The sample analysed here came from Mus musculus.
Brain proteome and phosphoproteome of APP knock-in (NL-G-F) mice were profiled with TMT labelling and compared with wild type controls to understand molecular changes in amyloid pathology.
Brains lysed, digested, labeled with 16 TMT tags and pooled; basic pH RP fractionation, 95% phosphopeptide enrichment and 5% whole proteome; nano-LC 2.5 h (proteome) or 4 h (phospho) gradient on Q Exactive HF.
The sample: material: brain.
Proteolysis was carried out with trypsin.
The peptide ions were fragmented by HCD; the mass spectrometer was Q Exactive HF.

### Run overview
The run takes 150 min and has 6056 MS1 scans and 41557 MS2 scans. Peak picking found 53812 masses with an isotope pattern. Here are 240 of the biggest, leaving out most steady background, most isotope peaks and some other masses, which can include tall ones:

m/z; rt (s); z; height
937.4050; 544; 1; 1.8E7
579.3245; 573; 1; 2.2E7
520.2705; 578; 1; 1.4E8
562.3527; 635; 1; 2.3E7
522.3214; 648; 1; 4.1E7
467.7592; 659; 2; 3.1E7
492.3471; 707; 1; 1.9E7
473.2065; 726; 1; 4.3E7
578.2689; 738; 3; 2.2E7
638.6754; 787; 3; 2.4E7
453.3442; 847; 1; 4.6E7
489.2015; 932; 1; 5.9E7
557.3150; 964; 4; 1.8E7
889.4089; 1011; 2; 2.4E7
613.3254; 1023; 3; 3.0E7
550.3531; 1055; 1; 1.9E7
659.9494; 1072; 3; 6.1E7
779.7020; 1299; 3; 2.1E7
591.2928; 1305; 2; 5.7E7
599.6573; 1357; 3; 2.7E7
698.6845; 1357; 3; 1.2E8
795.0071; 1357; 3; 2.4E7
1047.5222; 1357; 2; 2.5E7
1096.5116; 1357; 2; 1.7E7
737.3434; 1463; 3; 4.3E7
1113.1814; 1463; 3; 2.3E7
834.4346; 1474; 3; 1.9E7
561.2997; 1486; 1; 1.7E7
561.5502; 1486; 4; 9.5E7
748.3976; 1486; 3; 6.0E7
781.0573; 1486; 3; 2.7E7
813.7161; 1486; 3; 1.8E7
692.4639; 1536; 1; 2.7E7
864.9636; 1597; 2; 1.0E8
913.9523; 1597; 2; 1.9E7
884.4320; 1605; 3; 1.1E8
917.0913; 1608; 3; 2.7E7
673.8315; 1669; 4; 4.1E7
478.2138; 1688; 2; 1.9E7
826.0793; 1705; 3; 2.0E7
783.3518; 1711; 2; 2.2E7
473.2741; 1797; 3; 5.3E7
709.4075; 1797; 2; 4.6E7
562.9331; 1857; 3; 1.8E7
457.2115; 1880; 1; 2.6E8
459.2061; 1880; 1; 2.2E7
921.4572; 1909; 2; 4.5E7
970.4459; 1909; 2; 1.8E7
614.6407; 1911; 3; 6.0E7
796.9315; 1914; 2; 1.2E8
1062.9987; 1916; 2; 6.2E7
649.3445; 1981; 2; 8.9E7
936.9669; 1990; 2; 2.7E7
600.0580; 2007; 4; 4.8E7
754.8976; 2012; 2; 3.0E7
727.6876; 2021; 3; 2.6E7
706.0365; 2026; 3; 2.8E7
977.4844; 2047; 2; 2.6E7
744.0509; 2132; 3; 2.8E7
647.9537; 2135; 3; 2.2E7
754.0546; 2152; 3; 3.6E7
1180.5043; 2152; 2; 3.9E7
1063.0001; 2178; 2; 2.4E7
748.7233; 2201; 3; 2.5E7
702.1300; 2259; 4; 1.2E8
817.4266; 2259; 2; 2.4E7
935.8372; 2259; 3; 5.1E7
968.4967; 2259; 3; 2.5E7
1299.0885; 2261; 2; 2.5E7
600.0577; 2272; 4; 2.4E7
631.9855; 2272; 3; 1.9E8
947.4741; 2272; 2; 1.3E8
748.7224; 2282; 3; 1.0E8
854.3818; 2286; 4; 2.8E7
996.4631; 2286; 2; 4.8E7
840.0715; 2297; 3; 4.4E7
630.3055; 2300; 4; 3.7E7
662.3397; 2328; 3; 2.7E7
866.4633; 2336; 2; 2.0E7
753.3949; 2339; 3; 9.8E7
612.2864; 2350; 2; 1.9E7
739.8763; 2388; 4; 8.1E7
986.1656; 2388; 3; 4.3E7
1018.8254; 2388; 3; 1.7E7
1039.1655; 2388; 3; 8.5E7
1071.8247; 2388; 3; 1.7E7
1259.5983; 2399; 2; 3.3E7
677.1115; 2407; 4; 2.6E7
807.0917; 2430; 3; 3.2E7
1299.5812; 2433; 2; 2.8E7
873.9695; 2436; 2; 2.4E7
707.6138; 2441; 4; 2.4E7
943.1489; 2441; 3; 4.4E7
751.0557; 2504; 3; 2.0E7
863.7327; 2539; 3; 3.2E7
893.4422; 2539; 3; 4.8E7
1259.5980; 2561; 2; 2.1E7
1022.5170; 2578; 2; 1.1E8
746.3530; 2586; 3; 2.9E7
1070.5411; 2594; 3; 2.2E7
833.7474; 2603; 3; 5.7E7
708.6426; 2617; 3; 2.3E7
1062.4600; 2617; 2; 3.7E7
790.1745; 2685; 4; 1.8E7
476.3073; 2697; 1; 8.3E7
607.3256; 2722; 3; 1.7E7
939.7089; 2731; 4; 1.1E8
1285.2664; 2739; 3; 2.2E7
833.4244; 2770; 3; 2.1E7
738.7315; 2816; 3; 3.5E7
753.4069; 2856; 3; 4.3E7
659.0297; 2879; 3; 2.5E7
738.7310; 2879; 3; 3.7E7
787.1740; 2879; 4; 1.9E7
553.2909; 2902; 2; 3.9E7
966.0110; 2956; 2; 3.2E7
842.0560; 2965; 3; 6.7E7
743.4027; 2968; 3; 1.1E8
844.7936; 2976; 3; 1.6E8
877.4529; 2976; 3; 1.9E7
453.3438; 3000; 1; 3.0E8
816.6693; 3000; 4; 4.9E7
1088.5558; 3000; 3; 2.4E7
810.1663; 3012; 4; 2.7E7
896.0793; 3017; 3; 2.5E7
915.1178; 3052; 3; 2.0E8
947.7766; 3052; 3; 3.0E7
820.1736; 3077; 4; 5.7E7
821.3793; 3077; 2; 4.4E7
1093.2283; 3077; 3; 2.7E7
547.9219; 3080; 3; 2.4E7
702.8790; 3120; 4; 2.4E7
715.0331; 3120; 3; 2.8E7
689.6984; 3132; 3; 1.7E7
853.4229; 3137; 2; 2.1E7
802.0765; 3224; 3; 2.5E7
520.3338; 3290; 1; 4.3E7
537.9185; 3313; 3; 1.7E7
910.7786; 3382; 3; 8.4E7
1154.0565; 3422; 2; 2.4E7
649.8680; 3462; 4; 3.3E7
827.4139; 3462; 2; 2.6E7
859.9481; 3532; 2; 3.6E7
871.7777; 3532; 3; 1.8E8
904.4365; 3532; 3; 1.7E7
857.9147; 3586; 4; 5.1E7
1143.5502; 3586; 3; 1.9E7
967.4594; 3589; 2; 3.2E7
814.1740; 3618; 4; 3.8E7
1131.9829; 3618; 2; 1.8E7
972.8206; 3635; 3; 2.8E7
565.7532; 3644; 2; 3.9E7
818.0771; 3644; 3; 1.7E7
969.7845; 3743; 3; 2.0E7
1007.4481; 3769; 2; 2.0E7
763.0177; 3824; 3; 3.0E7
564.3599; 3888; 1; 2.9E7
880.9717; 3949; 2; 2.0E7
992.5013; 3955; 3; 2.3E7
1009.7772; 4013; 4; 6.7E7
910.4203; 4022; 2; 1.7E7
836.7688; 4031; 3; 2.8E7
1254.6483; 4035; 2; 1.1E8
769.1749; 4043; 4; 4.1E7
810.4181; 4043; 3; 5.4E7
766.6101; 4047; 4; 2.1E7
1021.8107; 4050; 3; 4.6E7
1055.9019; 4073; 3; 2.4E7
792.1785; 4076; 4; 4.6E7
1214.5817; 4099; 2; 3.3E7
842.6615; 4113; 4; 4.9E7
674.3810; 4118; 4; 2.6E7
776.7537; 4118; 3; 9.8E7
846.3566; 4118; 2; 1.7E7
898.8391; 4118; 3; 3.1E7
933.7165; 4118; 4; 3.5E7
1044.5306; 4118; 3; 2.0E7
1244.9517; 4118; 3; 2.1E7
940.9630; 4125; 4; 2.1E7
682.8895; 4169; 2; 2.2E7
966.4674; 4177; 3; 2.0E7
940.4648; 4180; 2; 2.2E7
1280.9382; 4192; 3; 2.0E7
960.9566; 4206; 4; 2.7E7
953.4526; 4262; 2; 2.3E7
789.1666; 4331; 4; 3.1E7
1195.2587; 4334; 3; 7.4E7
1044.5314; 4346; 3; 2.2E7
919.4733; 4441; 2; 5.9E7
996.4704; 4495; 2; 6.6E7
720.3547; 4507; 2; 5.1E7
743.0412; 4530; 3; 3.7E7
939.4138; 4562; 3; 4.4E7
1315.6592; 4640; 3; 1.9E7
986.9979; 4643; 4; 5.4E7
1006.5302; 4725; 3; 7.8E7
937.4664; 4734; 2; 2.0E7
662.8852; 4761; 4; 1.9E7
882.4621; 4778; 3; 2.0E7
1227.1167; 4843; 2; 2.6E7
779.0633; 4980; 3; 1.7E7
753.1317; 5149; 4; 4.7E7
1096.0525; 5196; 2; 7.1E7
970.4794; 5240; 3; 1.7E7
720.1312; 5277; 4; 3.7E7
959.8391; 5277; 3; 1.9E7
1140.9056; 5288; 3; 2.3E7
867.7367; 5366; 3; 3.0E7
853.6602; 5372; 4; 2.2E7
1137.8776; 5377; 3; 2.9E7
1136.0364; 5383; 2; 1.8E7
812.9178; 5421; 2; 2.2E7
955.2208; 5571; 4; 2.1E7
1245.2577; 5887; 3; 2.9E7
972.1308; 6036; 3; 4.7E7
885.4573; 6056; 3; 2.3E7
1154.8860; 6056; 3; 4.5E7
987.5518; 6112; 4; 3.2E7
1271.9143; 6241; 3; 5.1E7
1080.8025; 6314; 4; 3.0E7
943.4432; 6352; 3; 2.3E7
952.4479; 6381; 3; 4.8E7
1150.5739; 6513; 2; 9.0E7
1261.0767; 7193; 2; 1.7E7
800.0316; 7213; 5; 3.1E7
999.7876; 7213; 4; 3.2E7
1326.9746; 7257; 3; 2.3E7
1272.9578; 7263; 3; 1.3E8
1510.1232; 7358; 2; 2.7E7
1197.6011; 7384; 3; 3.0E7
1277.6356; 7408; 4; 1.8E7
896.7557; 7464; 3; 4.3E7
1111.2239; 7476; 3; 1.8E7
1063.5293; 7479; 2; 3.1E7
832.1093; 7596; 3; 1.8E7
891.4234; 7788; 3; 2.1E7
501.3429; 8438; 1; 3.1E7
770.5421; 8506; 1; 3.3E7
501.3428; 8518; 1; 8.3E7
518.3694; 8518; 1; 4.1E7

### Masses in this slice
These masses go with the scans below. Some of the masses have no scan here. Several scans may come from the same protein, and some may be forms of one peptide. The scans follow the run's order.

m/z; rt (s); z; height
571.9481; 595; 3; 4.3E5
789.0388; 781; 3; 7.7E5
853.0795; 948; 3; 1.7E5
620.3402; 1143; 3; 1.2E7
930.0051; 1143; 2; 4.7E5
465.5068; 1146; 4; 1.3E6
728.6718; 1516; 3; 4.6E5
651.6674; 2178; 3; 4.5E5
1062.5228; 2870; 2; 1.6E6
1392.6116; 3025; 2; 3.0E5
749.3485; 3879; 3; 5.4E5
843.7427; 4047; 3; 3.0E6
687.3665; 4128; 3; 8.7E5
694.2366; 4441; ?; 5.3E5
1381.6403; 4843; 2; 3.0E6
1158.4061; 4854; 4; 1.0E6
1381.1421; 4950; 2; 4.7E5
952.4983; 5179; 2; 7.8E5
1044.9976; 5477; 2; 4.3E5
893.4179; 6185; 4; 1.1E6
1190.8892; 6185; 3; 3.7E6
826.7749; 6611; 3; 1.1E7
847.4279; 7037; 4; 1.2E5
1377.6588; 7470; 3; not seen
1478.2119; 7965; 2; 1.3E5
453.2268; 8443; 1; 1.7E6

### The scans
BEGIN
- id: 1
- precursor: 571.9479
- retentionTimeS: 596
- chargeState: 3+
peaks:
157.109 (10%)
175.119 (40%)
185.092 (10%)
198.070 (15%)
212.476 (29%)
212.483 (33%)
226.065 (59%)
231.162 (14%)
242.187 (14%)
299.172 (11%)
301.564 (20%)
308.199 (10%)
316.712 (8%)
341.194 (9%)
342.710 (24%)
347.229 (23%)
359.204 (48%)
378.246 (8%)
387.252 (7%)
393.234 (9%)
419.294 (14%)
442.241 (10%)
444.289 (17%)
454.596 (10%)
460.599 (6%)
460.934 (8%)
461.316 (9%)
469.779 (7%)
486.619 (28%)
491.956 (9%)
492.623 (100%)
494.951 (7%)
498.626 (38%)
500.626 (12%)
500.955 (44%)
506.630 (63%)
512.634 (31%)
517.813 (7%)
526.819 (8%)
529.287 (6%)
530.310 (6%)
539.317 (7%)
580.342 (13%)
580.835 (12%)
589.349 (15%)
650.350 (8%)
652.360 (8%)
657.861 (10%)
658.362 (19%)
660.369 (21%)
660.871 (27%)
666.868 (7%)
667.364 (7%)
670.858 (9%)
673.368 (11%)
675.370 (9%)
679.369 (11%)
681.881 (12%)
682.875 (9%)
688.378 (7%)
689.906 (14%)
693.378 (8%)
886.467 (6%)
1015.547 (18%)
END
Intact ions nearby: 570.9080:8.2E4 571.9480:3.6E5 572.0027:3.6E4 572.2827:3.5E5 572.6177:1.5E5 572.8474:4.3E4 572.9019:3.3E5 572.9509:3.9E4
Call: [TMTpro]-RPGS[Phospho]VHRT[Phospho]PSR [80%]; or [TMTpro]-RPGS[Phospho]VHRTPS[Phospho]R [5%]
Marked peaks for the first candidate:
m/z 359.204: y3
m/z 175.119: y1
m/z 342.710: b4-H3PO4 2+
m/z 231.162: b1 2+
m/z 442.241: y4-H3PO4
m/z 157.109: y1-H2O
m/z 308.199: b3 2+
m/z 341.194: y3-H2O
m/z 461.316: b1

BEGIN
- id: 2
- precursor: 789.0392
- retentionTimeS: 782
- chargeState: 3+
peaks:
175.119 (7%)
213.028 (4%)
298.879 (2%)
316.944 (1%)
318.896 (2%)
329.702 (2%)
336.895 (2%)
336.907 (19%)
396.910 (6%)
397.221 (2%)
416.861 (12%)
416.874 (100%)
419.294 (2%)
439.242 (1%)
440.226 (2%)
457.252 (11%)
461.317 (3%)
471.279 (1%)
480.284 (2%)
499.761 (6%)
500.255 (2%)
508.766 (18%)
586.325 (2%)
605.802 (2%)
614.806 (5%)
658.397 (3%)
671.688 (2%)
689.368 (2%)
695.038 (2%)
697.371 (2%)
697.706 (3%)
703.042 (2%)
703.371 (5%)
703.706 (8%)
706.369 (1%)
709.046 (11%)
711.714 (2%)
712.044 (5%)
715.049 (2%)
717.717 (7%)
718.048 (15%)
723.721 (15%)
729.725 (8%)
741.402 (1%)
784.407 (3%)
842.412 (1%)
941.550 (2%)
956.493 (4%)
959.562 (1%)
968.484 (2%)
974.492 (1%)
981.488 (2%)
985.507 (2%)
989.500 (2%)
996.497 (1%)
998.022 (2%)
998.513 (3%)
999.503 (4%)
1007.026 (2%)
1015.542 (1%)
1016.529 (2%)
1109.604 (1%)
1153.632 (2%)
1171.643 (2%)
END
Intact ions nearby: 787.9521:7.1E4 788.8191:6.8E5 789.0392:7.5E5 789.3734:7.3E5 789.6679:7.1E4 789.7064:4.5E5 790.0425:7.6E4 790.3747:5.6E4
Call: [TMTpro]-RQS[Phospho]LTSPDS[Phospho]QSTRPANR [50%]; or [TMTpro]-RQSLTS[Phospho]PDS[Phospho]QSTRPANR [15%]; or [TMTpro]-RQS[Phospho]LTSPDSQS[Phospho]TRPANR [10%]; or [TMTpro]-RQS[Phospho]LTS[Phospho]PDSQSTRPANR [5%]
Marked peaks for the first candidate:
m/z 457.252: y4
m/z 175.119: y1
m/z 499.761: y9-H3PO4 2+
m/z 784.407: y7-NH3
m/z 998.513: y9-H3PO4
m/z 461.317: b1
m/z 658.397: b3-H3PO4
m/z 1171.643: b8-H3PO4
m/z 329.702: b3-H3PO4 2+
m/z 480.284: b6-H3PO4 2+
m/z 440.226: y4-NH3
m/z 697.371: y6-NH3
m/z 605.802: y11-H3PO4 2+
m/z 586.325: b8-H3PO4 2+
m/z 439.242: y4-H2O
m/z 959.562: b6-H3PO4

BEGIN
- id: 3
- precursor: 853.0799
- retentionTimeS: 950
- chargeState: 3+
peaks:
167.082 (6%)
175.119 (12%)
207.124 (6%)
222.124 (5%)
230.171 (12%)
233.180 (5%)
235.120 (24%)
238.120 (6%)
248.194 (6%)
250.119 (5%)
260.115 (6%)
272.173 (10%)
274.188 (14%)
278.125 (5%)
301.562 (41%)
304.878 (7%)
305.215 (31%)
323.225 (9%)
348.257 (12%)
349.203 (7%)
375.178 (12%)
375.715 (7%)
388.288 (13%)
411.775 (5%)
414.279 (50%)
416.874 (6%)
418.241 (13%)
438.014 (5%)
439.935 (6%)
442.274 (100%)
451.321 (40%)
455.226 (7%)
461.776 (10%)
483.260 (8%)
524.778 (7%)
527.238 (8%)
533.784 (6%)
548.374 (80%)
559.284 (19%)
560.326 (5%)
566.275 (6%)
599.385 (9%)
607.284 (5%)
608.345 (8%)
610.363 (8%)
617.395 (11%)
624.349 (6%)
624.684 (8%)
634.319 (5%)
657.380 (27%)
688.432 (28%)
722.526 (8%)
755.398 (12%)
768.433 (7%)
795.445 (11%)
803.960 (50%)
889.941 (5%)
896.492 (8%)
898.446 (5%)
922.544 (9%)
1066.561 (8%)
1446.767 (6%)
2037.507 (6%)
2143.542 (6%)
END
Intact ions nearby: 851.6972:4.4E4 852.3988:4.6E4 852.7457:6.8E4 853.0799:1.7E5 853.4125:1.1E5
Call: [TMTpro]-HPASAQS[Phospho]TPSSTPHAS[Phospho]PK[TMTpro] via the M+1 peak [75%]; or [TMTpro]-HPASAQST[Phospho]PSSTPHAS[Phospho]PK[TMTpro] via the M+1 peak [15%]
Marked peaks for the first candidate:
m/z 442.274: b1
m/z 548.374: y2
m/z 414.279: a1
m/z 451.321: y1
m/z 305.215: intact tag
m/z 688.432: y4-H3PO4
m/z 235.120: int. PH
m/z 617.395: y3-H3PO4
m/z 461.776: y6-H3PO4 2+
m/z 922.544: y6-H3PO4
m/z 610.363: b3
m/z 896.492: b6
m/z 1066.561: b8-H3PO4
m/z 483.260: b7-H3PO4 2+
m/z 455.226: int. PASAQ
m/z 349.203: b4 2+
m/z 768.433: b5
m/z 375.715: b5-H2O 2+
m/z 533.784: b8-H3PO4 2+
m/z 207.124: int. PH-CO
m/z 607.284: int. PSSTPH

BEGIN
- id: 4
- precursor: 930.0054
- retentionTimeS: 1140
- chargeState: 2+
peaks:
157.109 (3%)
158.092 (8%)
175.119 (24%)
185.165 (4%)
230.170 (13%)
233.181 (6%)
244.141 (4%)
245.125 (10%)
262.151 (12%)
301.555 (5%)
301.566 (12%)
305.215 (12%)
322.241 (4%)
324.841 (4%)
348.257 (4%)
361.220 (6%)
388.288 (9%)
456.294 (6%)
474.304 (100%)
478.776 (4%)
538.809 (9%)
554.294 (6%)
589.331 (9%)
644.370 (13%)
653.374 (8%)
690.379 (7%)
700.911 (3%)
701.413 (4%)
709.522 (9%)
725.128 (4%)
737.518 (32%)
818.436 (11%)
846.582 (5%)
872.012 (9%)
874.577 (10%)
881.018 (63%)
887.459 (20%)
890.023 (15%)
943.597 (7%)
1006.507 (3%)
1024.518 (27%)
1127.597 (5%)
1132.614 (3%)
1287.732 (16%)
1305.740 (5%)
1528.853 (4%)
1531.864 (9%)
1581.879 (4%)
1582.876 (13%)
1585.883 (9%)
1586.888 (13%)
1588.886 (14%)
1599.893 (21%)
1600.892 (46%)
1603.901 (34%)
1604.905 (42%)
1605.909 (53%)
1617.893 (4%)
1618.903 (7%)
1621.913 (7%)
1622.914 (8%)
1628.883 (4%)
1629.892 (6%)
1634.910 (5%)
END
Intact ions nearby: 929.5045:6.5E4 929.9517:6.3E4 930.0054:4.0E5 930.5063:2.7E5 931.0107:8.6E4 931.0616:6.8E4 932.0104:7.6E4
Call: [TMTpro]-K[TMTpro]HS[Phospho]QTDLVSR [99%]
Marked peaks:
m/z 474.304: y4
m/z 881.018: parent-H3PO4 2+
m/z 737.518: b1
m/z 1024.518: y9-H3PO4
m/z 175.119: y1
m/z 887.459: y8-H3PO4
m/z 1287.732: b6-H3PO4
m/z 644.370: b6-H3PO4 2+
m/z 305.215: intact tag
m/z 262.151: y2
m/z 818.436: y7
m/z 874.577: b2
m/z 245.125: y2-NH3
m/z 709.522: a1
m/z 589.331: y5
m/z 158.092: y1-NH3
m/z 690.379: y6
m/z 943.597: b3-H3PO4
m/z 361.220: y3
m/z 456.294: y4-H2O
m/z 846.582: a2
m/z 244.141: y2-H2O
m/z 701.413: b7-H3PO4 2+ isotope
m/z 700.911: b7-H3PO4 2+
m/z 157.109: y1-H2O

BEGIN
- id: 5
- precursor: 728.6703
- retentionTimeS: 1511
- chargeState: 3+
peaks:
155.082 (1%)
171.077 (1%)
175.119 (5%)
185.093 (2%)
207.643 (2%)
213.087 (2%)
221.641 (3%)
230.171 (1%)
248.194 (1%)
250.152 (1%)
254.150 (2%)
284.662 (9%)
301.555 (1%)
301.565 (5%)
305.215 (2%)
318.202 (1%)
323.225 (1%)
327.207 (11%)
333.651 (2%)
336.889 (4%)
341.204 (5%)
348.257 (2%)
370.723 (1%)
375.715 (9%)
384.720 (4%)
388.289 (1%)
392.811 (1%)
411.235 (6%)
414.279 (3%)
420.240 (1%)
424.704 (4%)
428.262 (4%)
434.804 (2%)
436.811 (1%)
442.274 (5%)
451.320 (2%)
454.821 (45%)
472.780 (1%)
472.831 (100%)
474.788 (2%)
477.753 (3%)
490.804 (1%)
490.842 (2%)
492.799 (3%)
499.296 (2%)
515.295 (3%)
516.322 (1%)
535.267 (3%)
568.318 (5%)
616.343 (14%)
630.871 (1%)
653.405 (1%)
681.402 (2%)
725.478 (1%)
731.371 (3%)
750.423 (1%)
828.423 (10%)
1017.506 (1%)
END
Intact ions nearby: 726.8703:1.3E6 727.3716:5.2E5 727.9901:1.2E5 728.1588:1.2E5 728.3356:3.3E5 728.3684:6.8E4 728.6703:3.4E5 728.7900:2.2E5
Call: [TMTpro]-HGS[Phospho]LSADDSTPDTSPGVR via the M+1 peak [99%]
Marked peaks:
m/z 616.343: y6
m/z 828.423: y8
m/z 284.662: b3-H3PO4 2+
m/z 411.235: y4-NH3
m/z 442.274: b1
m/z 341.204: b4-H3PO4 2+
m/z 175.119: y1
m/z 568.318: b3-H3PO4
m/z 384.720: b5-H3PO4 2+
m/z 428.262: y4
m/z 424.704: b5-H2O 2+
m/z 477.753: b7-H3PO4 2+
m/z 535.267: b8-H3PO4 2+
m/z 221.641: b1 2+
m/z 414.279: a1
m/z 731.371: y7
m/z 515.295: y5
m/z 681.402: b4-H3PO4
m/z 499.296: b2
m/z 305.215: intact tag
m/z 254.150: int. PGV
m/z 333.651: b3 2+
m/z 420.240: b6-H3PO4 2+
m/z 250.152: b2 2+

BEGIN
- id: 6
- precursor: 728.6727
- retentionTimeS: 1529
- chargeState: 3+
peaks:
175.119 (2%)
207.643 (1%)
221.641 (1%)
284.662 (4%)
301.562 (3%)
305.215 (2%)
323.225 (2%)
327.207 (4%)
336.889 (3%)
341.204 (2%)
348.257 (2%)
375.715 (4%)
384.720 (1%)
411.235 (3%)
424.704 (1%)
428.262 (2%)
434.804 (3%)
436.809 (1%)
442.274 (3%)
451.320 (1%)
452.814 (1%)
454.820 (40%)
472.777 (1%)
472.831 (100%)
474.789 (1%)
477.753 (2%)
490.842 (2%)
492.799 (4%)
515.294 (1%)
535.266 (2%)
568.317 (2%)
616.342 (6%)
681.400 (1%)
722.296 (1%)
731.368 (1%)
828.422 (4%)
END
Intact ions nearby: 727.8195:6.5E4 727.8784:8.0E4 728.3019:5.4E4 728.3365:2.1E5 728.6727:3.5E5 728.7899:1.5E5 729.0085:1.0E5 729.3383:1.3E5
Call: [TMTpro]-HGS[Phospho]LSADDSTPDTSPGVR via the M+1 peak [98%]
Marked peaks:
m/z 616.342: y6
m/z 284.662: b3-H3PO4 2+
m/z 828.422: y8
m/z 411.235: y4-NH3
m/z 442.274: b1
m/z 428.262: y4
m/z 175.119: y1
m/z 477.753: b7-H3PO4 2+
m/z 341.204: b4-H3PO4 2+
m/z 568.317: b3-H3PO4
m/z 305.215: intact tag
m/z 535.266: b8-H3PO4 2+
m/z 424.704: b5-H2O 2+
m/z 221.641: b1 2+
m/z 731.368: y7
m/z 515.294: y5
m/z 384.720: b5-H3PO4 2+
m/z 681.400: b4-H3PO4

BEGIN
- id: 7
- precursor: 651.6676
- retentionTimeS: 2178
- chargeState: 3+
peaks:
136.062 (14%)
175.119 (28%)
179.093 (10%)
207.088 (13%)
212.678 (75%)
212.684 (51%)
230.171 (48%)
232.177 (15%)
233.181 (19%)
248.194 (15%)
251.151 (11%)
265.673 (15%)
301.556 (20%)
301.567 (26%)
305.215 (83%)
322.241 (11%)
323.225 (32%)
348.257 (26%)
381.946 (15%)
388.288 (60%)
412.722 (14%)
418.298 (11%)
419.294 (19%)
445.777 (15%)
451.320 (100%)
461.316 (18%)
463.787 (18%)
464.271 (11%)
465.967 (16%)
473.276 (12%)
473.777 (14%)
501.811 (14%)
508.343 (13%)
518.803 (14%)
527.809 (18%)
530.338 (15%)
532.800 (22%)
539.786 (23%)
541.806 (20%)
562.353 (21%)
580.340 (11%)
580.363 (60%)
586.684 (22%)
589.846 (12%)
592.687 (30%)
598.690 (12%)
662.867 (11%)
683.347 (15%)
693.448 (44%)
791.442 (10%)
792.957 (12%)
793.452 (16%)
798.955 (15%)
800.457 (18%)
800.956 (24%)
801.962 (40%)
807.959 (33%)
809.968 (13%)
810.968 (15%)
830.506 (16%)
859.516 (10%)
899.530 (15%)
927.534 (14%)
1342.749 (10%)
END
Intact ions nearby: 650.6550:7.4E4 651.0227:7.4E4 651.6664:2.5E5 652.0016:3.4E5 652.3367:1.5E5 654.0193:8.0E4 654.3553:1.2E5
Call: [TMTpro]-RS[Phospho]LT[Phospho]NSHLEK[TMTpro] [85%]; or [TMTpro]-RS[Phospho]LTNS[Phospho]HLEK[TMTpro] [10%]
Marked peaks for the first candidate:
m/z 451.320: y1
m/z 305.215: intact tag
m/z 580.363: y2
m/z 693.448: y3
m/z 562.353: y2-H2O
m/z 461.316: b1
m/z 830.506: y4
m/z 530.338: b2-H3PO4
m/z 265.673: b2-H3PO4 2+
m/z 899.530: y5-H2O
m/z 412.722: b4-H3PO4 2+

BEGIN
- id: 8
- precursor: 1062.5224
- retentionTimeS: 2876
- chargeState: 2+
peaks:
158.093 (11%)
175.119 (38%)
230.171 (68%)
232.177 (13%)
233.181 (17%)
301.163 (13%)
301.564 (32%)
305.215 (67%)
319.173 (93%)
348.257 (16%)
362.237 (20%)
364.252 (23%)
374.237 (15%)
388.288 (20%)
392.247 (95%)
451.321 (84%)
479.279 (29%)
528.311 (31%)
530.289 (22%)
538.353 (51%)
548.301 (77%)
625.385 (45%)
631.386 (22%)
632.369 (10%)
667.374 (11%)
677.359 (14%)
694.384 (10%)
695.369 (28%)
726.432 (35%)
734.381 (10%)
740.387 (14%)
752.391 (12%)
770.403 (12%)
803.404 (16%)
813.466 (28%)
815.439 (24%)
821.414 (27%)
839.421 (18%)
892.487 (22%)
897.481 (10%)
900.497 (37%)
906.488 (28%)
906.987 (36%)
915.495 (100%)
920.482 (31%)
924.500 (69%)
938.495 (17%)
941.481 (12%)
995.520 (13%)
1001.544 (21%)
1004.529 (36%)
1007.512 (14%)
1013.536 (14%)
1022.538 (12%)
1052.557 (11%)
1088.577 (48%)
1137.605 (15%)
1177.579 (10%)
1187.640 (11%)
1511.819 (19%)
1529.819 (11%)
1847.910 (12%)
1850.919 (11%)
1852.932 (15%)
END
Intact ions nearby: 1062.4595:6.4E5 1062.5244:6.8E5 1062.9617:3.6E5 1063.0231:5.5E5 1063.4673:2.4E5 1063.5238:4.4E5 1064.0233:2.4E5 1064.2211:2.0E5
Call: [TMTpro]-SSS[Phospho]FGSVSTSSTSSK[TMTpro] [50%]; or [TMTpro]-SSSFGS[Phospho]VSTSSTSSK[TMTpro] [50%]
Marked peaks for the first candidate:
m/z 392.247: b1
m/z 451.321: y1
m/z 548.301: b3-H3PO4
m/z 305.215: intact tag
m/z 538.353: y2
m/z 1088.577: y8
m/z 625.385: y3
m/z 900.497: y6
m/z 726.432: y4
m/z 479.279: b2
m/z 695.369: b4-H3PO4
m/z 813.466: y5
m/z 364.252: a1
m/z 1001.544: y7
m/z 839.421: b6-H3PO4
m/z 938.495: b7-H3PO4
m/z 1013.536: parent-H3PO4 2+
m/z 752.391: b5-H3PO4
m/z 1187.640: y9

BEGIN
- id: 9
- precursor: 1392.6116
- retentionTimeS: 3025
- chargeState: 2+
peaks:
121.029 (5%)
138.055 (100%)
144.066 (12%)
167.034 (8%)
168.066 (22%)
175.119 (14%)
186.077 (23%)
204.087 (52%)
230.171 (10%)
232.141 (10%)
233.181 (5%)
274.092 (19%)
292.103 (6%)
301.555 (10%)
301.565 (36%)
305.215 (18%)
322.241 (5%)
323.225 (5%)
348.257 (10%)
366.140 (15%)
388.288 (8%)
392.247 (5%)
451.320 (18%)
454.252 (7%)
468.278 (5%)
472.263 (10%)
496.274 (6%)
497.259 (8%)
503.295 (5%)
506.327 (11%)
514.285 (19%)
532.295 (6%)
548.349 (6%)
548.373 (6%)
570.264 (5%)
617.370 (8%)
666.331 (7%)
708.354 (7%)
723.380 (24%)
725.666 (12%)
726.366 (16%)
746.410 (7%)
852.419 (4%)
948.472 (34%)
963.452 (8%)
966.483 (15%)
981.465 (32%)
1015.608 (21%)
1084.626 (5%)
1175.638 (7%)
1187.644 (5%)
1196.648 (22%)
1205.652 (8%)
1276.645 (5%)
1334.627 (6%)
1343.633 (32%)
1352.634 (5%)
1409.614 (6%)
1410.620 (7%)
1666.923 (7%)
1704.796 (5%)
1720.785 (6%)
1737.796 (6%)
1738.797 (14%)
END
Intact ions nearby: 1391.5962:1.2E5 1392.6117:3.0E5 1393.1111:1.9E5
Call: [TMTpro]-SRS[Phospho]ESDLSQPESDEEGYALSGR via the M+1 peak [65%]; or [TMTpro]-SRSES[Phospho]DLSQPESDEEGYALSGR via the M+1 peak [15%]; or [TMTpro]-SRSESDLS[Phospho]QPESDEEGYALSGR via the M+1 peak [5%]
Marked peaks for the first candidate:
m/z 948.472: b6-H3PO4
m/z 981.465: y9
m/z 723.380: y7
m/z 305.215: intact tag
m/z 1738.797: y16 isotope
m/z 175.119: y1
m/z 232.141: y2
m/z 963.452: y9-H2O
m/z 617.370: b3-H3PO4
m/z 1410.620: y13 isotope
m/z 746.410: b4-H3PO4
m/z 1409.614: y13
m/z 548.349: b2
m/z 1737.796: y16
m/z 392.247: b1
m/z 1276.645: b9-H3PO4
m/z 1704.796: b13-H3PO4
m/z 503.295: y5
m/z 852.419: y8

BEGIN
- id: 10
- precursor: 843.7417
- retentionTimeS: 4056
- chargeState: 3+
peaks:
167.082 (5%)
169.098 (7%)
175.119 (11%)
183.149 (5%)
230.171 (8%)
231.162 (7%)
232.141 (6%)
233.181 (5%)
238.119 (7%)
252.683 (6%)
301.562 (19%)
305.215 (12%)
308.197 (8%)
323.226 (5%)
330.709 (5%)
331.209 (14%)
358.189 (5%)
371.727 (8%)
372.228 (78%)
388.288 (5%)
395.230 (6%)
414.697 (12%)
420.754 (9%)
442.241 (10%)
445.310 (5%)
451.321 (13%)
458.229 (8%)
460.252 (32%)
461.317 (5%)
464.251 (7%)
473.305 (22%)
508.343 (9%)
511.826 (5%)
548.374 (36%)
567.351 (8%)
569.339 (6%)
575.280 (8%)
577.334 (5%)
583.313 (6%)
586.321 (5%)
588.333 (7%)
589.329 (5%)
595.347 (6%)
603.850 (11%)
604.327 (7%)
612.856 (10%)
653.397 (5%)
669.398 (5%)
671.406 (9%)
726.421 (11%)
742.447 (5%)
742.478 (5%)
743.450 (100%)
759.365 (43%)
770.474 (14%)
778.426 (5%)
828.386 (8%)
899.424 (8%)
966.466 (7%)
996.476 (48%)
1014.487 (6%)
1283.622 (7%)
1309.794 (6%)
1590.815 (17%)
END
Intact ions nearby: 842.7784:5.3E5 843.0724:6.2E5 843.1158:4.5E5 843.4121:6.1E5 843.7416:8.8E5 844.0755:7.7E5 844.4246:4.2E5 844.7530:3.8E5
Call: [TMTpro]-RAQT[Phospho]PPISSLPAS[Phospho]PSDEVGR [99%]
Marked peaks:
m/z 743.450: b4-H3PO4
m/z 372.228: b4-H3PO4 2+
m/z 996.476: y10-H3PO4
m/z 759.365: y7
m/z 460.252: y4
m/z 1590.815: y16-H3PO4
m/z 331.209: y3
m/z 414.697: y8-H3PO4 2+
m/z 305.215: intact tag
m/z 175.119: y1
m/z 612.856: b9-H3PO4 2+
m/z 442.241: y4-H2O
m/z 420.754: b5-H3PO4 2+
m/z 575.280: y5
m/z 828.386: y8-H3PO4
m/z 308.197: int. PPI
m/z 899.424: y9-H3PO4
m/z 169.098: int. PA
m/z 231.162: b1 2+
m/z 1283.622: y13-H3PO4
m/z 232.141: y2
m/z 569.339: b8-H3PO4 2+
m/z 395.230: int. PPIS
m/z 595.347: int. PPISSL
m/z 330.709: b3 2+
m/z 461.317: b1
m/z 669.398: b10-H3PO4 2+

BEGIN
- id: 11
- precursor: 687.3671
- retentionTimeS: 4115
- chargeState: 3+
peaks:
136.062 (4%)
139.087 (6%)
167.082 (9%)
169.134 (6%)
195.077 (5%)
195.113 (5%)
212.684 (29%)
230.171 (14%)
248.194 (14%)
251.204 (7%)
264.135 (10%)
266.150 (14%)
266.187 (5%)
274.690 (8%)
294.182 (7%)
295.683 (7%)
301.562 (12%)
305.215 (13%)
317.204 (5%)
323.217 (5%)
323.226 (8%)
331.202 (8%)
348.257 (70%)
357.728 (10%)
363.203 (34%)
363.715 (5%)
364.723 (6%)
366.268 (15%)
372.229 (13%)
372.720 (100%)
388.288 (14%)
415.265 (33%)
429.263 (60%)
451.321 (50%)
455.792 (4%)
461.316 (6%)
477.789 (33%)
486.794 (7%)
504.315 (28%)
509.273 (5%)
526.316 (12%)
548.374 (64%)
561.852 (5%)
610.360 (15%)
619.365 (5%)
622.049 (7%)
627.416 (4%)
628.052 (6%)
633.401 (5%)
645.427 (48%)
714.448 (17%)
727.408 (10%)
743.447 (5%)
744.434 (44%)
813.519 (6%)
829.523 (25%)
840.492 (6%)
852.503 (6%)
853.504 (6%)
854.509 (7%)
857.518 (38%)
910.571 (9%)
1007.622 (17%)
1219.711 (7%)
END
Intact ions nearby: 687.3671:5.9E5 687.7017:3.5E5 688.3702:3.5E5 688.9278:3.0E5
Call: [TMTpro]-REAT[Phospho]LPPVS[Phospho]PPK[TMTpro] [99%]
Marked peaks:
m/z 372.720: b4-H3PO4 2+
m/z 548.374: y2
m/z 429.263: b5-H3PO4 2+
m/z 451.321: y1
m/z 645.427: y3
m/z 744.434: b4-H3PO4
m/z 857.518: b5-H3PO4
m/z 477.789: b6-H3PO4 2+
m/z 504.315: y7-H3PO4 2+
m/z 714.448: y4-H3PO4
m/z 1007.622: y7-H3PO4
m/z 305.215: intact tag
m/z 526.316: b7-H3PO4 2+
m/z 357.728: y4-H3PO4 2+
m/z 910.571: y6-H3PO4
m/z 274.690: y2 2+
m/z 331.202: b3 2+
m/z 294.182: int. PPV
m/z 295.683: b2 2+
m/z 813.519: y5-H3PO4
m/z 461.316: b1
m/z 323.217: y3 2+
m/z 195.113: int. PP
m/z 633.401: a3
m/z 627.416: y3-H2O
m/z 455.792: y6-H3PO4 2+

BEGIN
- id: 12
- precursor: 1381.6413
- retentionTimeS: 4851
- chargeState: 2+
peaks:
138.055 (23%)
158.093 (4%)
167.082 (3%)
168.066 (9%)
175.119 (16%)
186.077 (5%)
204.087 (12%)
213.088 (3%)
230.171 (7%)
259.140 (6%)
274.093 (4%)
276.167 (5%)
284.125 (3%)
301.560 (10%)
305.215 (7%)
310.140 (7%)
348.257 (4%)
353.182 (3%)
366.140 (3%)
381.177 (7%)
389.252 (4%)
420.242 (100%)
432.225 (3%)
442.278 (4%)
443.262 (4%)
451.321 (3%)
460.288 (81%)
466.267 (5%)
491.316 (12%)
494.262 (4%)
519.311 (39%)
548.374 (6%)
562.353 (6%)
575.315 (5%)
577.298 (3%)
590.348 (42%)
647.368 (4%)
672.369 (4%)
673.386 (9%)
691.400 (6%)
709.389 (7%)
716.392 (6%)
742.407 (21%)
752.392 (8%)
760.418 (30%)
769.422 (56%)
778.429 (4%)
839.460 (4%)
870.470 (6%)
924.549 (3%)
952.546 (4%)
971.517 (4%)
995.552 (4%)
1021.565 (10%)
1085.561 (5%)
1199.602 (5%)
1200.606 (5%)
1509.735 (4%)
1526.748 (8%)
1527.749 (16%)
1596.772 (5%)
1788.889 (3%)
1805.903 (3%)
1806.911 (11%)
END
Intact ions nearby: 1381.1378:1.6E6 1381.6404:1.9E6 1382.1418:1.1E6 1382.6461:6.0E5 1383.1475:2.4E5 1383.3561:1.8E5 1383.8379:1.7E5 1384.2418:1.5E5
Call: [TMTpro]-DVATS[Phospho]PIS[Phospho]PTENNTTPPDALTR via the M+1 peak [98%]
Marked peaks:
m/z 420.242: b1
m/z 460.288: y4
m/z 769.422: y7
m/z 590.348: b3
m/z 519.311: b2
m/z 760.418: b5-H3PO4
m/z 175.119: y1
m/z 1527.749: y14 isotope
m/z 491.316: a2
m/z 1806.911: y17-H3PO4 isotope
m/z 673.386: b4-H2O
m/z 1526.748: y14
m/z 752.392: y7-NH3
m/z 305.215: intact tag
m/z 381.177: int. PPDA
m/z 310.140: int. PPD
m/z 691.400: b4
m/z 870.470: y8
m/z 259.140: y2-NH3
m/z 562.353: a3
m/z 575.315: y5
m/z 276.167: y2
m/z 1200.606: y11 isotope
m/z 1199.602: y11
m/z 1085.561: y10
m/z 971.517: y9
m/z 158.093: y1-NH3
m/z 389.252: y3
m/z 494.262: int. PPDAL
m/z 442.278: y4-H2O
m/z 443.262: y4-NH3
m/z 672.369: y6
m/z 284.125: int. PDA
m/z 213.088: int. PD
m/z 1805.903: y17-H3PO4

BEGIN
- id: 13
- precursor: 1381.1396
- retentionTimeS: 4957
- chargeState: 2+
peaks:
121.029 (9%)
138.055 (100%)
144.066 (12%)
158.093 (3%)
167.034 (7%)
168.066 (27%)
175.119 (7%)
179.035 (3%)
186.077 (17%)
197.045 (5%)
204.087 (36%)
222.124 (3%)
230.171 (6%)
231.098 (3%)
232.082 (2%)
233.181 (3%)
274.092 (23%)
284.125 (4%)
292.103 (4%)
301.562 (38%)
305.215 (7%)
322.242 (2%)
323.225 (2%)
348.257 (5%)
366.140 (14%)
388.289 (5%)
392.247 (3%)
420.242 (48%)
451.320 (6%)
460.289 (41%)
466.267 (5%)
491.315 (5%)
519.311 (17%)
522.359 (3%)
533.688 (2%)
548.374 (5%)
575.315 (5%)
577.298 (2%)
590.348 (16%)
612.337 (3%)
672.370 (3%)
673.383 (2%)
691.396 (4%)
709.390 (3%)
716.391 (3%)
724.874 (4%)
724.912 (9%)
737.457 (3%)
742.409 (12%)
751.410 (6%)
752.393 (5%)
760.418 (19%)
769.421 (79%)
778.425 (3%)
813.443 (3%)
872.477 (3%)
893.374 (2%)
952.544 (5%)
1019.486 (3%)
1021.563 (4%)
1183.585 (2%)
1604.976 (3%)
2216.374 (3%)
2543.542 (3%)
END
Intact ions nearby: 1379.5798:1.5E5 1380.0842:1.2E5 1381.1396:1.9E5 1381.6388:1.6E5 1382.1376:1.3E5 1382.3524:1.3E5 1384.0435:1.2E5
Call: [TMTpro]-DVATSPIS[Phospho]PTENNTT[Phospho]PPDALTR [50%]; or [TMTpro]-DVATS[Phospho]PISPTENNTT[Phospho]PPDALTR [10%]; or [TMTpro]-DVATSPIS[Phospho]PTENNT[Phospho]TPPDALTR [5%]; or [TMTpro]-DVATS[Phospho]PIS[Phospho]PTENNTTPPDALTR [5%]
Marked peaks for the first candidate:
m/z 769.421: y7
m/z 420.242: b1
m/z 460.289: y4
m/z 760.418: b5-H2O
m/z 519.311: b2
m/z 590.348: b3
m/z 305.215: intact tag
m/z 175.119: y1
m/z 751.410: y7-H2O
m/z 491.315: a2
m/z 575.315: y5
m/z 752.393: y7-NH3
m/z 691.396: b4
m/z 284.125: int. PDA
m/z 392.247: a1
m/z 778.425: b5
m/z 158.093: y1-NH3
m/z 672.370: y6
m/z 673.383: b4-H2O

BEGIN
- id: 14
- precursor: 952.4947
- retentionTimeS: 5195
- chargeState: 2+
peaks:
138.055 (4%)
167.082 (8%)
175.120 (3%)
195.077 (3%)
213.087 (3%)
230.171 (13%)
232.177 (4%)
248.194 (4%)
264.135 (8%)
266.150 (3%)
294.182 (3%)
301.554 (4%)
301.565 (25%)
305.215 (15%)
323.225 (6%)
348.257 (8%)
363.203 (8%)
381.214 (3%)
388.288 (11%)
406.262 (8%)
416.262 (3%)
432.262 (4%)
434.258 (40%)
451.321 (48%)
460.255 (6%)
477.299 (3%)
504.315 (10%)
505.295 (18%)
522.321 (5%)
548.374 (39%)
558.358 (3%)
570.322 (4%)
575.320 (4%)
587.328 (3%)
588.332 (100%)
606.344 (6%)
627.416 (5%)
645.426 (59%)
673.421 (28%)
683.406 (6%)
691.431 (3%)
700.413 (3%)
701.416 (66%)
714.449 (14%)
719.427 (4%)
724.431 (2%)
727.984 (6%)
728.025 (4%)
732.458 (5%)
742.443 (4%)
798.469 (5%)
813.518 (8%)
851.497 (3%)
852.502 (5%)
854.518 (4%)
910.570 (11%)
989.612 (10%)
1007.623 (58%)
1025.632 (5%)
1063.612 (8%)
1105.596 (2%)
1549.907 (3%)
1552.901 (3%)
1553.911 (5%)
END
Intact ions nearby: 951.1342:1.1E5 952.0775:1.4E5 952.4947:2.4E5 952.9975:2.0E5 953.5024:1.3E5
Against scan 11, the neutral mass is about 156.10 Da lighter. The peaks in common include that scan's y1, y2 and y3.
Call: [TMTpro]-EAT[Phospho]LPPVS[Phospho]PPK[TMTpro] [99%]
Marked peaks:
m/z 588.332: b3-H3PO4
m/z 701.416: b4-H3PO4
m/z 645.426: y3
m/z 1007.623: y7-H3PO4
m/z 451.321: y1
m/z 434.258: b1
m/z 548.374: y2
m/z 505.295: b2
m/z 305.215: intact tag
m/z 714.449: y4-H3PO4
m/z 910.570: y6-H3PO4
m/z 504.315: y7-H3PO4 2+
m/z 406.262: a1
m/z 813.518: y5-H3PO4
m/z 798.469: b5-H3PO4
m/z 627.416: y3-H2O
m/z 294.182: int. PPV
m/z 477.299: a2
m/z 1105.596: y7

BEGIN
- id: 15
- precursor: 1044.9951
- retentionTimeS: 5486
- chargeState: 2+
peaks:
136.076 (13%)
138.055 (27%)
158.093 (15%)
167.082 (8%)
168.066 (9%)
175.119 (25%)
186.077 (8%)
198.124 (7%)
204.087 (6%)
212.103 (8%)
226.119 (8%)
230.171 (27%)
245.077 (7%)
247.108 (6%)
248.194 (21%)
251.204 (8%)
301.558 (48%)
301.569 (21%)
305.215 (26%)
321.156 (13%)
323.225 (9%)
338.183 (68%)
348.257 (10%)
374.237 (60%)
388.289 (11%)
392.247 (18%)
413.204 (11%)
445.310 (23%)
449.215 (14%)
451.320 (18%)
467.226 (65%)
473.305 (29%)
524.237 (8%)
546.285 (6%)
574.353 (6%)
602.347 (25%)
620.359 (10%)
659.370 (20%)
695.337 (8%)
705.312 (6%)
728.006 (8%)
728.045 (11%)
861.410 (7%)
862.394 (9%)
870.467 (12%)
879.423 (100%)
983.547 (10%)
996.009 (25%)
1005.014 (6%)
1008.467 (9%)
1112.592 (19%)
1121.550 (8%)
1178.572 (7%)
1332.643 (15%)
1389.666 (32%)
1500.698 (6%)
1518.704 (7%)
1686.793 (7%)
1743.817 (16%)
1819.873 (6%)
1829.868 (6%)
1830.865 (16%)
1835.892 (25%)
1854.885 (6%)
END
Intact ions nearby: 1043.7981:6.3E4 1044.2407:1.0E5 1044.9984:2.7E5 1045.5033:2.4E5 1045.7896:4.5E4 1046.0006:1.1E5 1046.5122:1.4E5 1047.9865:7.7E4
Call: [TMTpro]-S[Phospho]VEGPGGLEPSLDEYR [99%]
Marked peaks:
m/z 879.423: y7
m/z 338.183: y2
m/z 467.226: y3
m/z 1389.666: y13
m/z 473.305: b2-H3PO4
m/z 305.215: intact tag
m/z 175.119: y1
m/z 602.347: b3-H3PO4
m/z 996.009: parent-H3PO4 2+
m/z 659.370: b4-H3PO4
m/z 1112.592: b9-H3PO4
m/z 158.093: y1-NH3
m/z 1332.643: y12
m/z 449.215: y3-H2O
m/z 136.076: Imm-Y
m/z 321.156: y2-NH3
m/z 870.467: b7-H3PO4
m/z 413.204: int. PSLD
m/z 983.547: b8-H3PO4
m/z 862.394: y7-NH3
m/z 1008.467: y8
m/z 695.337: y5
m/z 1121.550: y9
m/z 212.103: int. GPG
m/z 1518.704: y14
m/z 861.410: y7-H2O
m/z 245.077: int. DE
m/z 1178.572: y10
m/z 1500.698: y14-H2O
m/z 705.312: int. PSLDEY

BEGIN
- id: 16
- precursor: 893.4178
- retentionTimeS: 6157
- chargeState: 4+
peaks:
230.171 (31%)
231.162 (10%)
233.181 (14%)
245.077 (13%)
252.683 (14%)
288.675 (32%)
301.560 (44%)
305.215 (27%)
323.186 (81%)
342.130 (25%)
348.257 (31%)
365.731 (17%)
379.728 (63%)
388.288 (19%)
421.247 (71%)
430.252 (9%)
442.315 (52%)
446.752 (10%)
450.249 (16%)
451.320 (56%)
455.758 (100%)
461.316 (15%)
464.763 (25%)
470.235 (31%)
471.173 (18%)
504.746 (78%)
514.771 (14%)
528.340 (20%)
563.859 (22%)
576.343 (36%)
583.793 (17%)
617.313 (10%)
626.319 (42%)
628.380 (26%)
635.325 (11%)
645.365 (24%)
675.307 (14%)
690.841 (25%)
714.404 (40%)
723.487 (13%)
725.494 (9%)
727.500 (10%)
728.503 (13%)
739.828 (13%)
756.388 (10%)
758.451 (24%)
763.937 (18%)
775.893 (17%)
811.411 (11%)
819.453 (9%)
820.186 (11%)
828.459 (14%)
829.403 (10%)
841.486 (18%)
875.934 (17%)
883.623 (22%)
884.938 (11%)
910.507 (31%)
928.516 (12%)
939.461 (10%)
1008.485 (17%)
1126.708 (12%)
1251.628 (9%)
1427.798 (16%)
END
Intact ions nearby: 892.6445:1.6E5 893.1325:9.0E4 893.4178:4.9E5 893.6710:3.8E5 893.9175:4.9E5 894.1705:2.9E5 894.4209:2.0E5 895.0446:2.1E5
Call: [TMTpro]-RDS[Phospho]LT[Phospho]S[Phospho]PEDELGAEVGDEAGDK[TMTpro]K[TMTpro] [99%]
Marked peaks:
m/z 323.186: b3-H3PO4 2+
m/z 379.728: b4-H3PO4 2+
m/z 451.320: y1
m/z 442.315: y2 2+
m/z 714.404: y8 2+
m/z 576.343: b2
m/z 288.675: b2 2+
m/z 470.235: b5-H3PO4 2+
m/z 305.215: intact tag
m/z 628.380: y6 2+
m/z 342.130: int. PED
m/z 645.365: b3-H3PO4
m/z 758.451: b4-H3PO4
m/z 563.859: y5 2+
m/z 883.623: y2
m/z 528.340: y4 2+
m/z 471.173: int. PEDE
m/z 763.937: y9 2+
m/z 1427.798: y8
m/z 461.316: b1
m/z 828.459: y10 2+
m/z 245.077: int. ED
m/z 1126.708: y5
m/z 231.162: b1 2+
m/z 939.461: b5-H3PO4
m/z 819.453: y10-H2O 2+

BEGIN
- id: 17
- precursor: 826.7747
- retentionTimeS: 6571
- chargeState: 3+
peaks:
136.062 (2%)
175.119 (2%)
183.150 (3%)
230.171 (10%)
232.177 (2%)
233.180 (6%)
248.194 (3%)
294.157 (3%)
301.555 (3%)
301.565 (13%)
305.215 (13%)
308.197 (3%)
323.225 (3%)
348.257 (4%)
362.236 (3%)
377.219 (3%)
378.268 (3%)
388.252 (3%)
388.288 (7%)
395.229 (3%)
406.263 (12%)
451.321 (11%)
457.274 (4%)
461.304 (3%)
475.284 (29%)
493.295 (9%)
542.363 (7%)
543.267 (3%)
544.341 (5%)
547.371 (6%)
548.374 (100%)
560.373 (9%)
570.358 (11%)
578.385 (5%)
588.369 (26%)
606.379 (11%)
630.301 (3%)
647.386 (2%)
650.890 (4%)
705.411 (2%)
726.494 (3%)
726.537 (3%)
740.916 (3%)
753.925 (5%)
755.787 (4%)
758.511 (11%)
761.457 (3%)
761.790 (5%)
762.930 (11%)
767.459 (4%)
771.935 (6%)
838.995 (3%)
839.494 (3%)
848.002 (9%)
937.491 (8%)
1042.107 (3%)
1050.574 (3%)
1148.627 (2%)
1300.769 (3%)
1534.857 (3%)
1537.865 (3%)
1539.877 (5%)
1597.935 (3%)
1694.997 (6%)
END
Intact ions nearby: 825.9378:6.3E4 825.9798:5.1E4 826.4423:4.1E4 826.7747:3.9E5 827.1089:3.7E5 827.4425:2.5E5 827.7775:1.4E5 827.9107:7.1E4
Call: [TMTpro]-TSLPPIS[Phospho]PGRYS[Phospho]PIPK[TMTpro] [75%]; or [TMTpro]-TS[Phospho]LPPISPGRYS[Phospho]PIPK[TMTpro] [15%]
Marked peaks for the first candidate:
m/z 548.374: y2
m/z 475.284: b2-H2O
m/z 588.369: b3-H2O
m/z 305.215: intact tag
m/z 406.263: b1
m/z 758.511: y4
m/z 606.379: b3
m/z 451.321: y1
m/z 493.295: b2
m/z 578.385: a3
m/z 650.890: y9-H3PO4 2+
m/z 395.229: int. SLPP
m/z 378.268: a1
m/z 1300.769: y9-H3PO4
m/z 308.197: int. LPP

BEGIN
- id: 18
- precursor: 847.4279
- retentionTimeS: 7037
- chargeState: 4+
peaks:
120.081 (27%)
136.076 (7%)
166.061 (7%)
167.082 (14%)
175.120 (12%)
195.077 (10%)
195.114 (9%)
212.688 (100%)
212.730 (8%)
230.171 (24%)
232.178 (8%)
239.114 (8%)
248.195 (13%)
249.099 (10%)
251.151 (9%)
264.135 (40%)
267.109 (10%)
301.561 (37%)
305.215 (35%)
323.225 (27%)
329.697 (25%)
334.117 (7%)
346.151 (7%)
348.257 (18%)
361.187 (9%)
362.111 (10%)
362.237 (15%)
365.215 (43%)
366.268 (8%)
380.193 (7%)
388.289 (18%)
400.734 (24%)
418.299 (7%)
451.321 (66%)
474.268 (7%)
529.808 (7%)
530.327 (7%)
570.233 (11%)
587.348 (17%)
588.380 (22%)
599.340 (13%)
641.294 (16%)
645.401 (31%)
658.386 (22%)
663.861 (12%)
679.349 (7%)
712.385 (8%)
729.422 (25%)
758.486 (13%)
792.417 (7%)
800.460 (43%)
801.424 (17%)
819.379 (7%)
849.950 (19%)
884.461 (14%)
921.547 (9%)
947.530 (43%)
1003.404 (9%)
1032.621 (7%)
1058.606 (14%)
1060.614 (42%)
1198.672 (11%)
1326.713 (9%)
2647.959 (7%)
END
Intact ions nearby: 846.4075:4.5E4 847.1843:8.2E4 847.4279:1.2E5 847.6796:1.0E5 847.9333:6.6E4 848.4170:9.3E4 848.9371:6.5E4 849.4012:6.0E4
Call: [TMTpro]-GPAGAAAFLHEPPS[Phospho]PPPSFDHYLGHK[TMTpro] via the M+1 peak [90%]
Marked peaks:
m/z 451.321: y1
m/z 800.460: b7
m/z 947.530: b8
m/z 1060.614: b9
m/z 305.215: intact tag
m/z 645.401: y3
m/z 120.081: Imm-F
m/z 729.422: b6
m/z 658.386: b5
m/z 588.380: y2
m/z 849.950: y12 2+
m/z 801.424: y11 2+
m/z 587.348: b4
m/z 641.294: int. PPPSFD
m/z 362.237: b1
m/z 884.461: y13-H3PO4 2+
m/z 1058.606: y6
m/z 599.340: b10 2+
m/z 758.486: y4
m/z 663.861: b11 2+
m/z 267.109: int. HE
m/z 362.111: int. PPS[Phospho]
m/z 249.099: int. HE-H2O
m/z 195.114: int. PP
m/z 361.187: int. AAAF
m/z 921.547: y5
m/z 251.151: int. LH
m/z 1326.713: b11
m/z 239.114: int. HE-CO
m/z 712.385: b12 2+
m/z 1032.621: a9
m/z 530.327: b3
m/z 529.808: y6 2+
m/z 136.076: Imm-Y
m/z 380.193: int. LHE
m/z 792.417: y11-H2O 2+

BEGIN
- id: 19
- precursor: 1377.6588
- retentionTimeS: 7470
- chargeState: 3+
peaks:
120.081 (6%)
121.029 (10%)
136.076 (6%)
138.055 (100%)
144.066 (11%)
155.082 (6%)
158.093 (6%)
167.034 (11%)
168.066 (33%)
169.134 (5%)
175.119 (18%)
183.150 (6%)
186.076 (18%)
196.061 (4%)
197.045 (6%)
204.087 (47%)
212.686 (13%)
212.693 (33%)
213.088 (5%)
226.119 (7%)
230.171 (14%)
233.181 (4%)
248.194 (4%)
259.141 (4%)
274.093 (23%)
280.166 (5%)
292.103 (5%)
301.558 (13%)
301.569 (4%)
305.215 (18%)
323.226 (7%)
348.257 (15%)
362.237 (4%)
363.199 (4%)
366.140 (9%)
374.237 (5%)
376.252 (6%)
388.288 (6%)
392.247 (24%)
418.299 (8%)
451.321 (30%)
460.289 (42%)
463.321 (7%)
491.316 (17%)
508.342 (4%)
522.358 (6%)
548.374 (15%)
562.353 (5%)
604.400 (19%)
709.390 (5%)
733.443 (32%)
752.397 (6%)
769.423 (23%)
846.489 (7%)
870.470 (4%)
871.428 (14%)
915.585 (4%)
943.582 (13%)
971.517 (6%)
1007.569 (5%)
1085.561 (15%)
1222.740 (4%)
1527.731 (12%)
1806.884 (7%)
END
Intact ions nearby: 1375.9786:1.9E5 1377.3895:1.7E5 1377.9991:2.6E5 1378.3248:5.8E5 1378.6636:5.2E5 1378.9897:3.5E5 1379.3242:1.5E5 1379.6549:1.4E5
Call: [TMTpro]-SVIEPLPVT[Phospho]PTRDVATS[Phospho]PIS[Phospho]PTENNTTPPDALTR [30%]; or [TMTpro]-SVIEPLPVT[Phospho]PTRDVAT[Phospho]S[Phospho]PISPTENNTTPPDALTR [20%]; or [TMTpro]-SVIEPLPVT[Phospho]PTRDVATS[Phospho]PISPT[Phospho]ENNTTPPDALTR [10%]; or [TMTpro]-SVIEPLPVT[Phospho]PTRDVATSPIS[Phospho]PT[Phospho]ENNTTPPDALTR [10%]
Marked peaks for the first candidate:
m/z 460.289: y4
m/z 733.443: b4
m/z 392.247: b1
m/z 769.423: y7
m/z 604.400: b3
m/z 175.119: y1
m/z 305.215: intact tag
m/z 491.316: b2
m/z 1085.561: y10
m/z 943.582: b6
m/z 846.489: b13-H3PO4 2+
m/z 463.321: a2
m/z 971.517: y9
m/z 752.397: y7-NH3
m/z 158.093: y1-NH3
m/z 259.141: y2-NH3
m/z 870.470: y8
m/z 915.585: a6
m/z 1222.740: b9-H3PO4

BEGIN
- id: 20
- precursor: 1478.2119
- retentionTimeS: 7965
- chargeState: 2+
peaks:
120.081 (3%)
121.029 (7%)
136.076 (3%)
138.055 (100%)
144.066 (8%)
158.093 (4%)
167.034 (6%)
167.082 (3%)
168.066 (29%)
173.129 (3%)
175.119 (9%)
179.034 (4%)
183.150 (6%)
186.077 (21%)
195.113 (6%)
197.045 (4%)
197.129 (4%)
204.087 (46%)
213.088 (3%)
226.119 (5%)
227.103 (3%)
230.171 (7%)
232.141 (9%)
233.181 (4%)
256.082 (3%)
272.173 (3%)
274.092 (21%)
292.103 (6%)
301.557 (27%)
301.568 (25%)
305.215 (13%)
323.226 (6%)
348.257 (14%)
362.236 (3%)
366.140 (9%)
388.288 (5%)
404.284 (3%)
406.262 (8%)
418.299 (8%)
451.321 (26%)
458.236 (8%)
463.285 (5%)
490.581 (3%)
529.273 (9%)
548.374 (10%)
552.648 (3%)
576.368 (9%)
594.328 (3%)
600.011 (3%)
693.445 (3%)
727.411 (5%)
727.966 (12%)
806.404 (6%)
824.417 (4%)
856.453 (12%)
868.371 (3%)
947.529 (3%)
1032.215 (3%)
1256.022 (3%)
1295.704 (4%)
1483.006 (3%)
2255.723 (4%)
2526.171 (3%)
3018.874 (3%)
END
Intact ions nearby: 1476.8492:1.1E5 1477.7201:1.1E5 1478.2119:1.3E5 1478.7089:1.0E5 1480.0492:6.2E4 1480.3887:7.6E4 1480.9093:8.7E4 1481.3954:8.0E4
Call: [+304.2071]-TGLC[+58.0055]SPEDNSLT[+79.9663]PLLDEVVAPEGR via the M+1 peak [60%]; or [+304.2071]-TGLC[+58.0055]SPEDNS[+79.9663]LTPLLDEVVAPEGR via the M+1 peak [20%]; or [+304.2071]-TGLC[+58.0055]S[+79.9663]PEDNSLTPLLDEVVAPEGR via the M+1 peak [5%]
Marked peaks for the first candidate:
m/z 305.215: intact tag
m/z 856.453: y8
m/z 548.374: a3
m/z 576.368: b3
m/z 529.273: y5
m/z 232.141: y2
m/z 175.119: y1
m/z 406.262: b1
m/z 458.236: y4
m/z 806.404: b5-H2O
m/z 463.285: b2
m/z 727.411: y7
m/z 158.093: y1-NH3
m/z 824.417: b5

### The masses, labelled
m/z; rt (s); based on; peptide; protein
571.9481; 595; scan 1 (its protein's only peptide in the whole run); [TMTpro]-RPGS[Phospho]VHRT[Phospho]PSR (site uncertain); Chrm1 (rests on one peptide)
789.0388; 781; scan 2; [TMTpro]-RQS[Phospho]LTSPDS[Phospho]QSTRPANR (uncertain); Herc1, if the peptide is right
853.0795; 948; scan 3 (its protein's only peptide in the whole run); [TMTpro]-HPASAQS[Phospho]TPSSTPHAS[Phospho]PK[TMTpro] via the M+1 peak (site uncertain); P33monox (rests on one peptide)
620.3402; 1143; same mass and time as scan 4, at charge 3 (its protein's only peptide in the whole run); [TMTpro]-K[TMTpro]HS[Phospho]QTDLVSR; Trp53i11 (rests on one peptide)
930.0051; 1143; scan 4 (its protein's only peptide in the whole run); [TMTpro]-K[TMTpro]HS[Phospho]QTDLVSR; Trp53i11 (rests on one peptide)
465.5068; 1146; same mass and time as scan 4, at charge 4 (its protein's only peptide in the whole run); [TMTpro]-K[TMTpro]HS[Phospho]QTDLVSR; Trp53i11 (rests on one peptide)
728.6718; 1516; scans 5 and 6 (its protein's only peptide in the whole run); [TMTpro]-HGS[Phospho]LSADDSTPDTSPGVR via the M+1 peak; C2cd4c (rests on one peptide)
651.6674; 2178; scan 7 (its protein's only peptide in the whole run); [TMTpro]-RS[Phospho]LT[Phospho]NSHLEK[TMTpro] (site uncertain); Slc38a1 (rests on one peptide)
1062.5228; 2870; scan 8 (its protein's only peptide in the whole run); [TMTpro]-SSS[Phospho]FGSVSTSSTSSK[TMTpro] (site uncertain); Snx16 (rests on one peptide)
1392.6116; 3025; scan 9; [TMTpro]-SRS[Phospho]ESDLSQPESDEEGYALSGR via the M+1 peak (site uncertain); Herc1
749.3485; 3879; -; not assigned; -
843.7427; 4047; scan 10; [TMTpro]-RAQT[Phospho]PPISSLPAS[Phospho]PSDEVGR; Herc1
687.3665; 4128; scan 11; [TMTpro]-REAT[Phospho]LPPVS[Phospho]PPK[TMTpro]; Eif4g1
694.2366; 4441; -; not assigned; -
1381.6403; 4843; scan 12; [TMTpro]-DVATS[Phospho]PIS[Phospho]PTENNTTPPDALTR via the M+1 peak; Pak1
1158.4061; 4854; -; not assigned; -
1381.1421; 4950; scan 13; [TMTpro]-DVATSPIS[Phospho]PTENNTT[Phospho]PPDALTR (uncertain); Pak1, if the peptide is right
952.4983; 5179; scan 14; [TMTpro]-EAT[Phospho]LPPVS[Phospho]PPK[TMTpro]; Eif4g1
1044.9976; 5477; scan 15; [TMTpro]-S[Phospho]VEGPGGLEPSLDEYR; Fam171a2
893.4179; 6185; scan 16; [TMTpro]-RDS[Phospho]LT[Phospho]S[Phospho]PEDELGAEVGDEAGDK[TMTpro]K[TMTpro]; Fam171a2
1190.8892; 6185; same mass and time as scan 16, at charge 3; [TMTpro]-RDS[Phospho]LT[Phospho]S[Phospho]PEDELGAEVGDEAGDK[TMTpro]K[TMTpro]; Fam171a2
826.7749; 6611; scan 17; [TMTpro]-TSLPPIS[Phospho]PGRYS[Phospho]PIPK[TMTpro] (site uncertain); Dlg2
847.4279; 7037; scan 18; [TMTpro]-GPAGAAAFLHEPPS[Phospho]PPPSFDHYLGHK[TMTpro] via the M+1 peak; Fam171a2
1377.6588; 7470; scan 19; [TMTpro]-SVIEPLPVT[Phospho]PTRDVATS[Phospho]PIS[Phospho]PTENNTTPPDALTR (only a guess); Pak1, if the peptide is right
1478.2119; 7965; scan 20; [+304.2071]-TGLC[+58.0055]SPEDNSLT[+79.9663]PLLDEVVAPEGR via the M+1 peak (site uncertain); Fam171a2
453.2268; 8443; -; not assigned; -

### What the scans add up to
- Scans 9 and 10: 2 peptides of HECT-type E3 ubiquitin transferase (Herc1, E9PZP8). These scans cover residues 1510-1531 and 2696-2715 of its 4859 residues. Scan 2 may belong here too.
- Scans 11 and 14: 2 peptides of Eukaryotic translation initiation factor 4 gamma 1 (Eif4g1, Q6NZJ6). These scans cover residues 1223-1234 of its 1600 residues.
- Scans 15, 16, 18 and 20: 4 peptides of Protein FAM171A2 (Fam171a2, A2A699). These scans cover residues 445-460, 462-487, 735-758 and 783-805 of its 822 residues.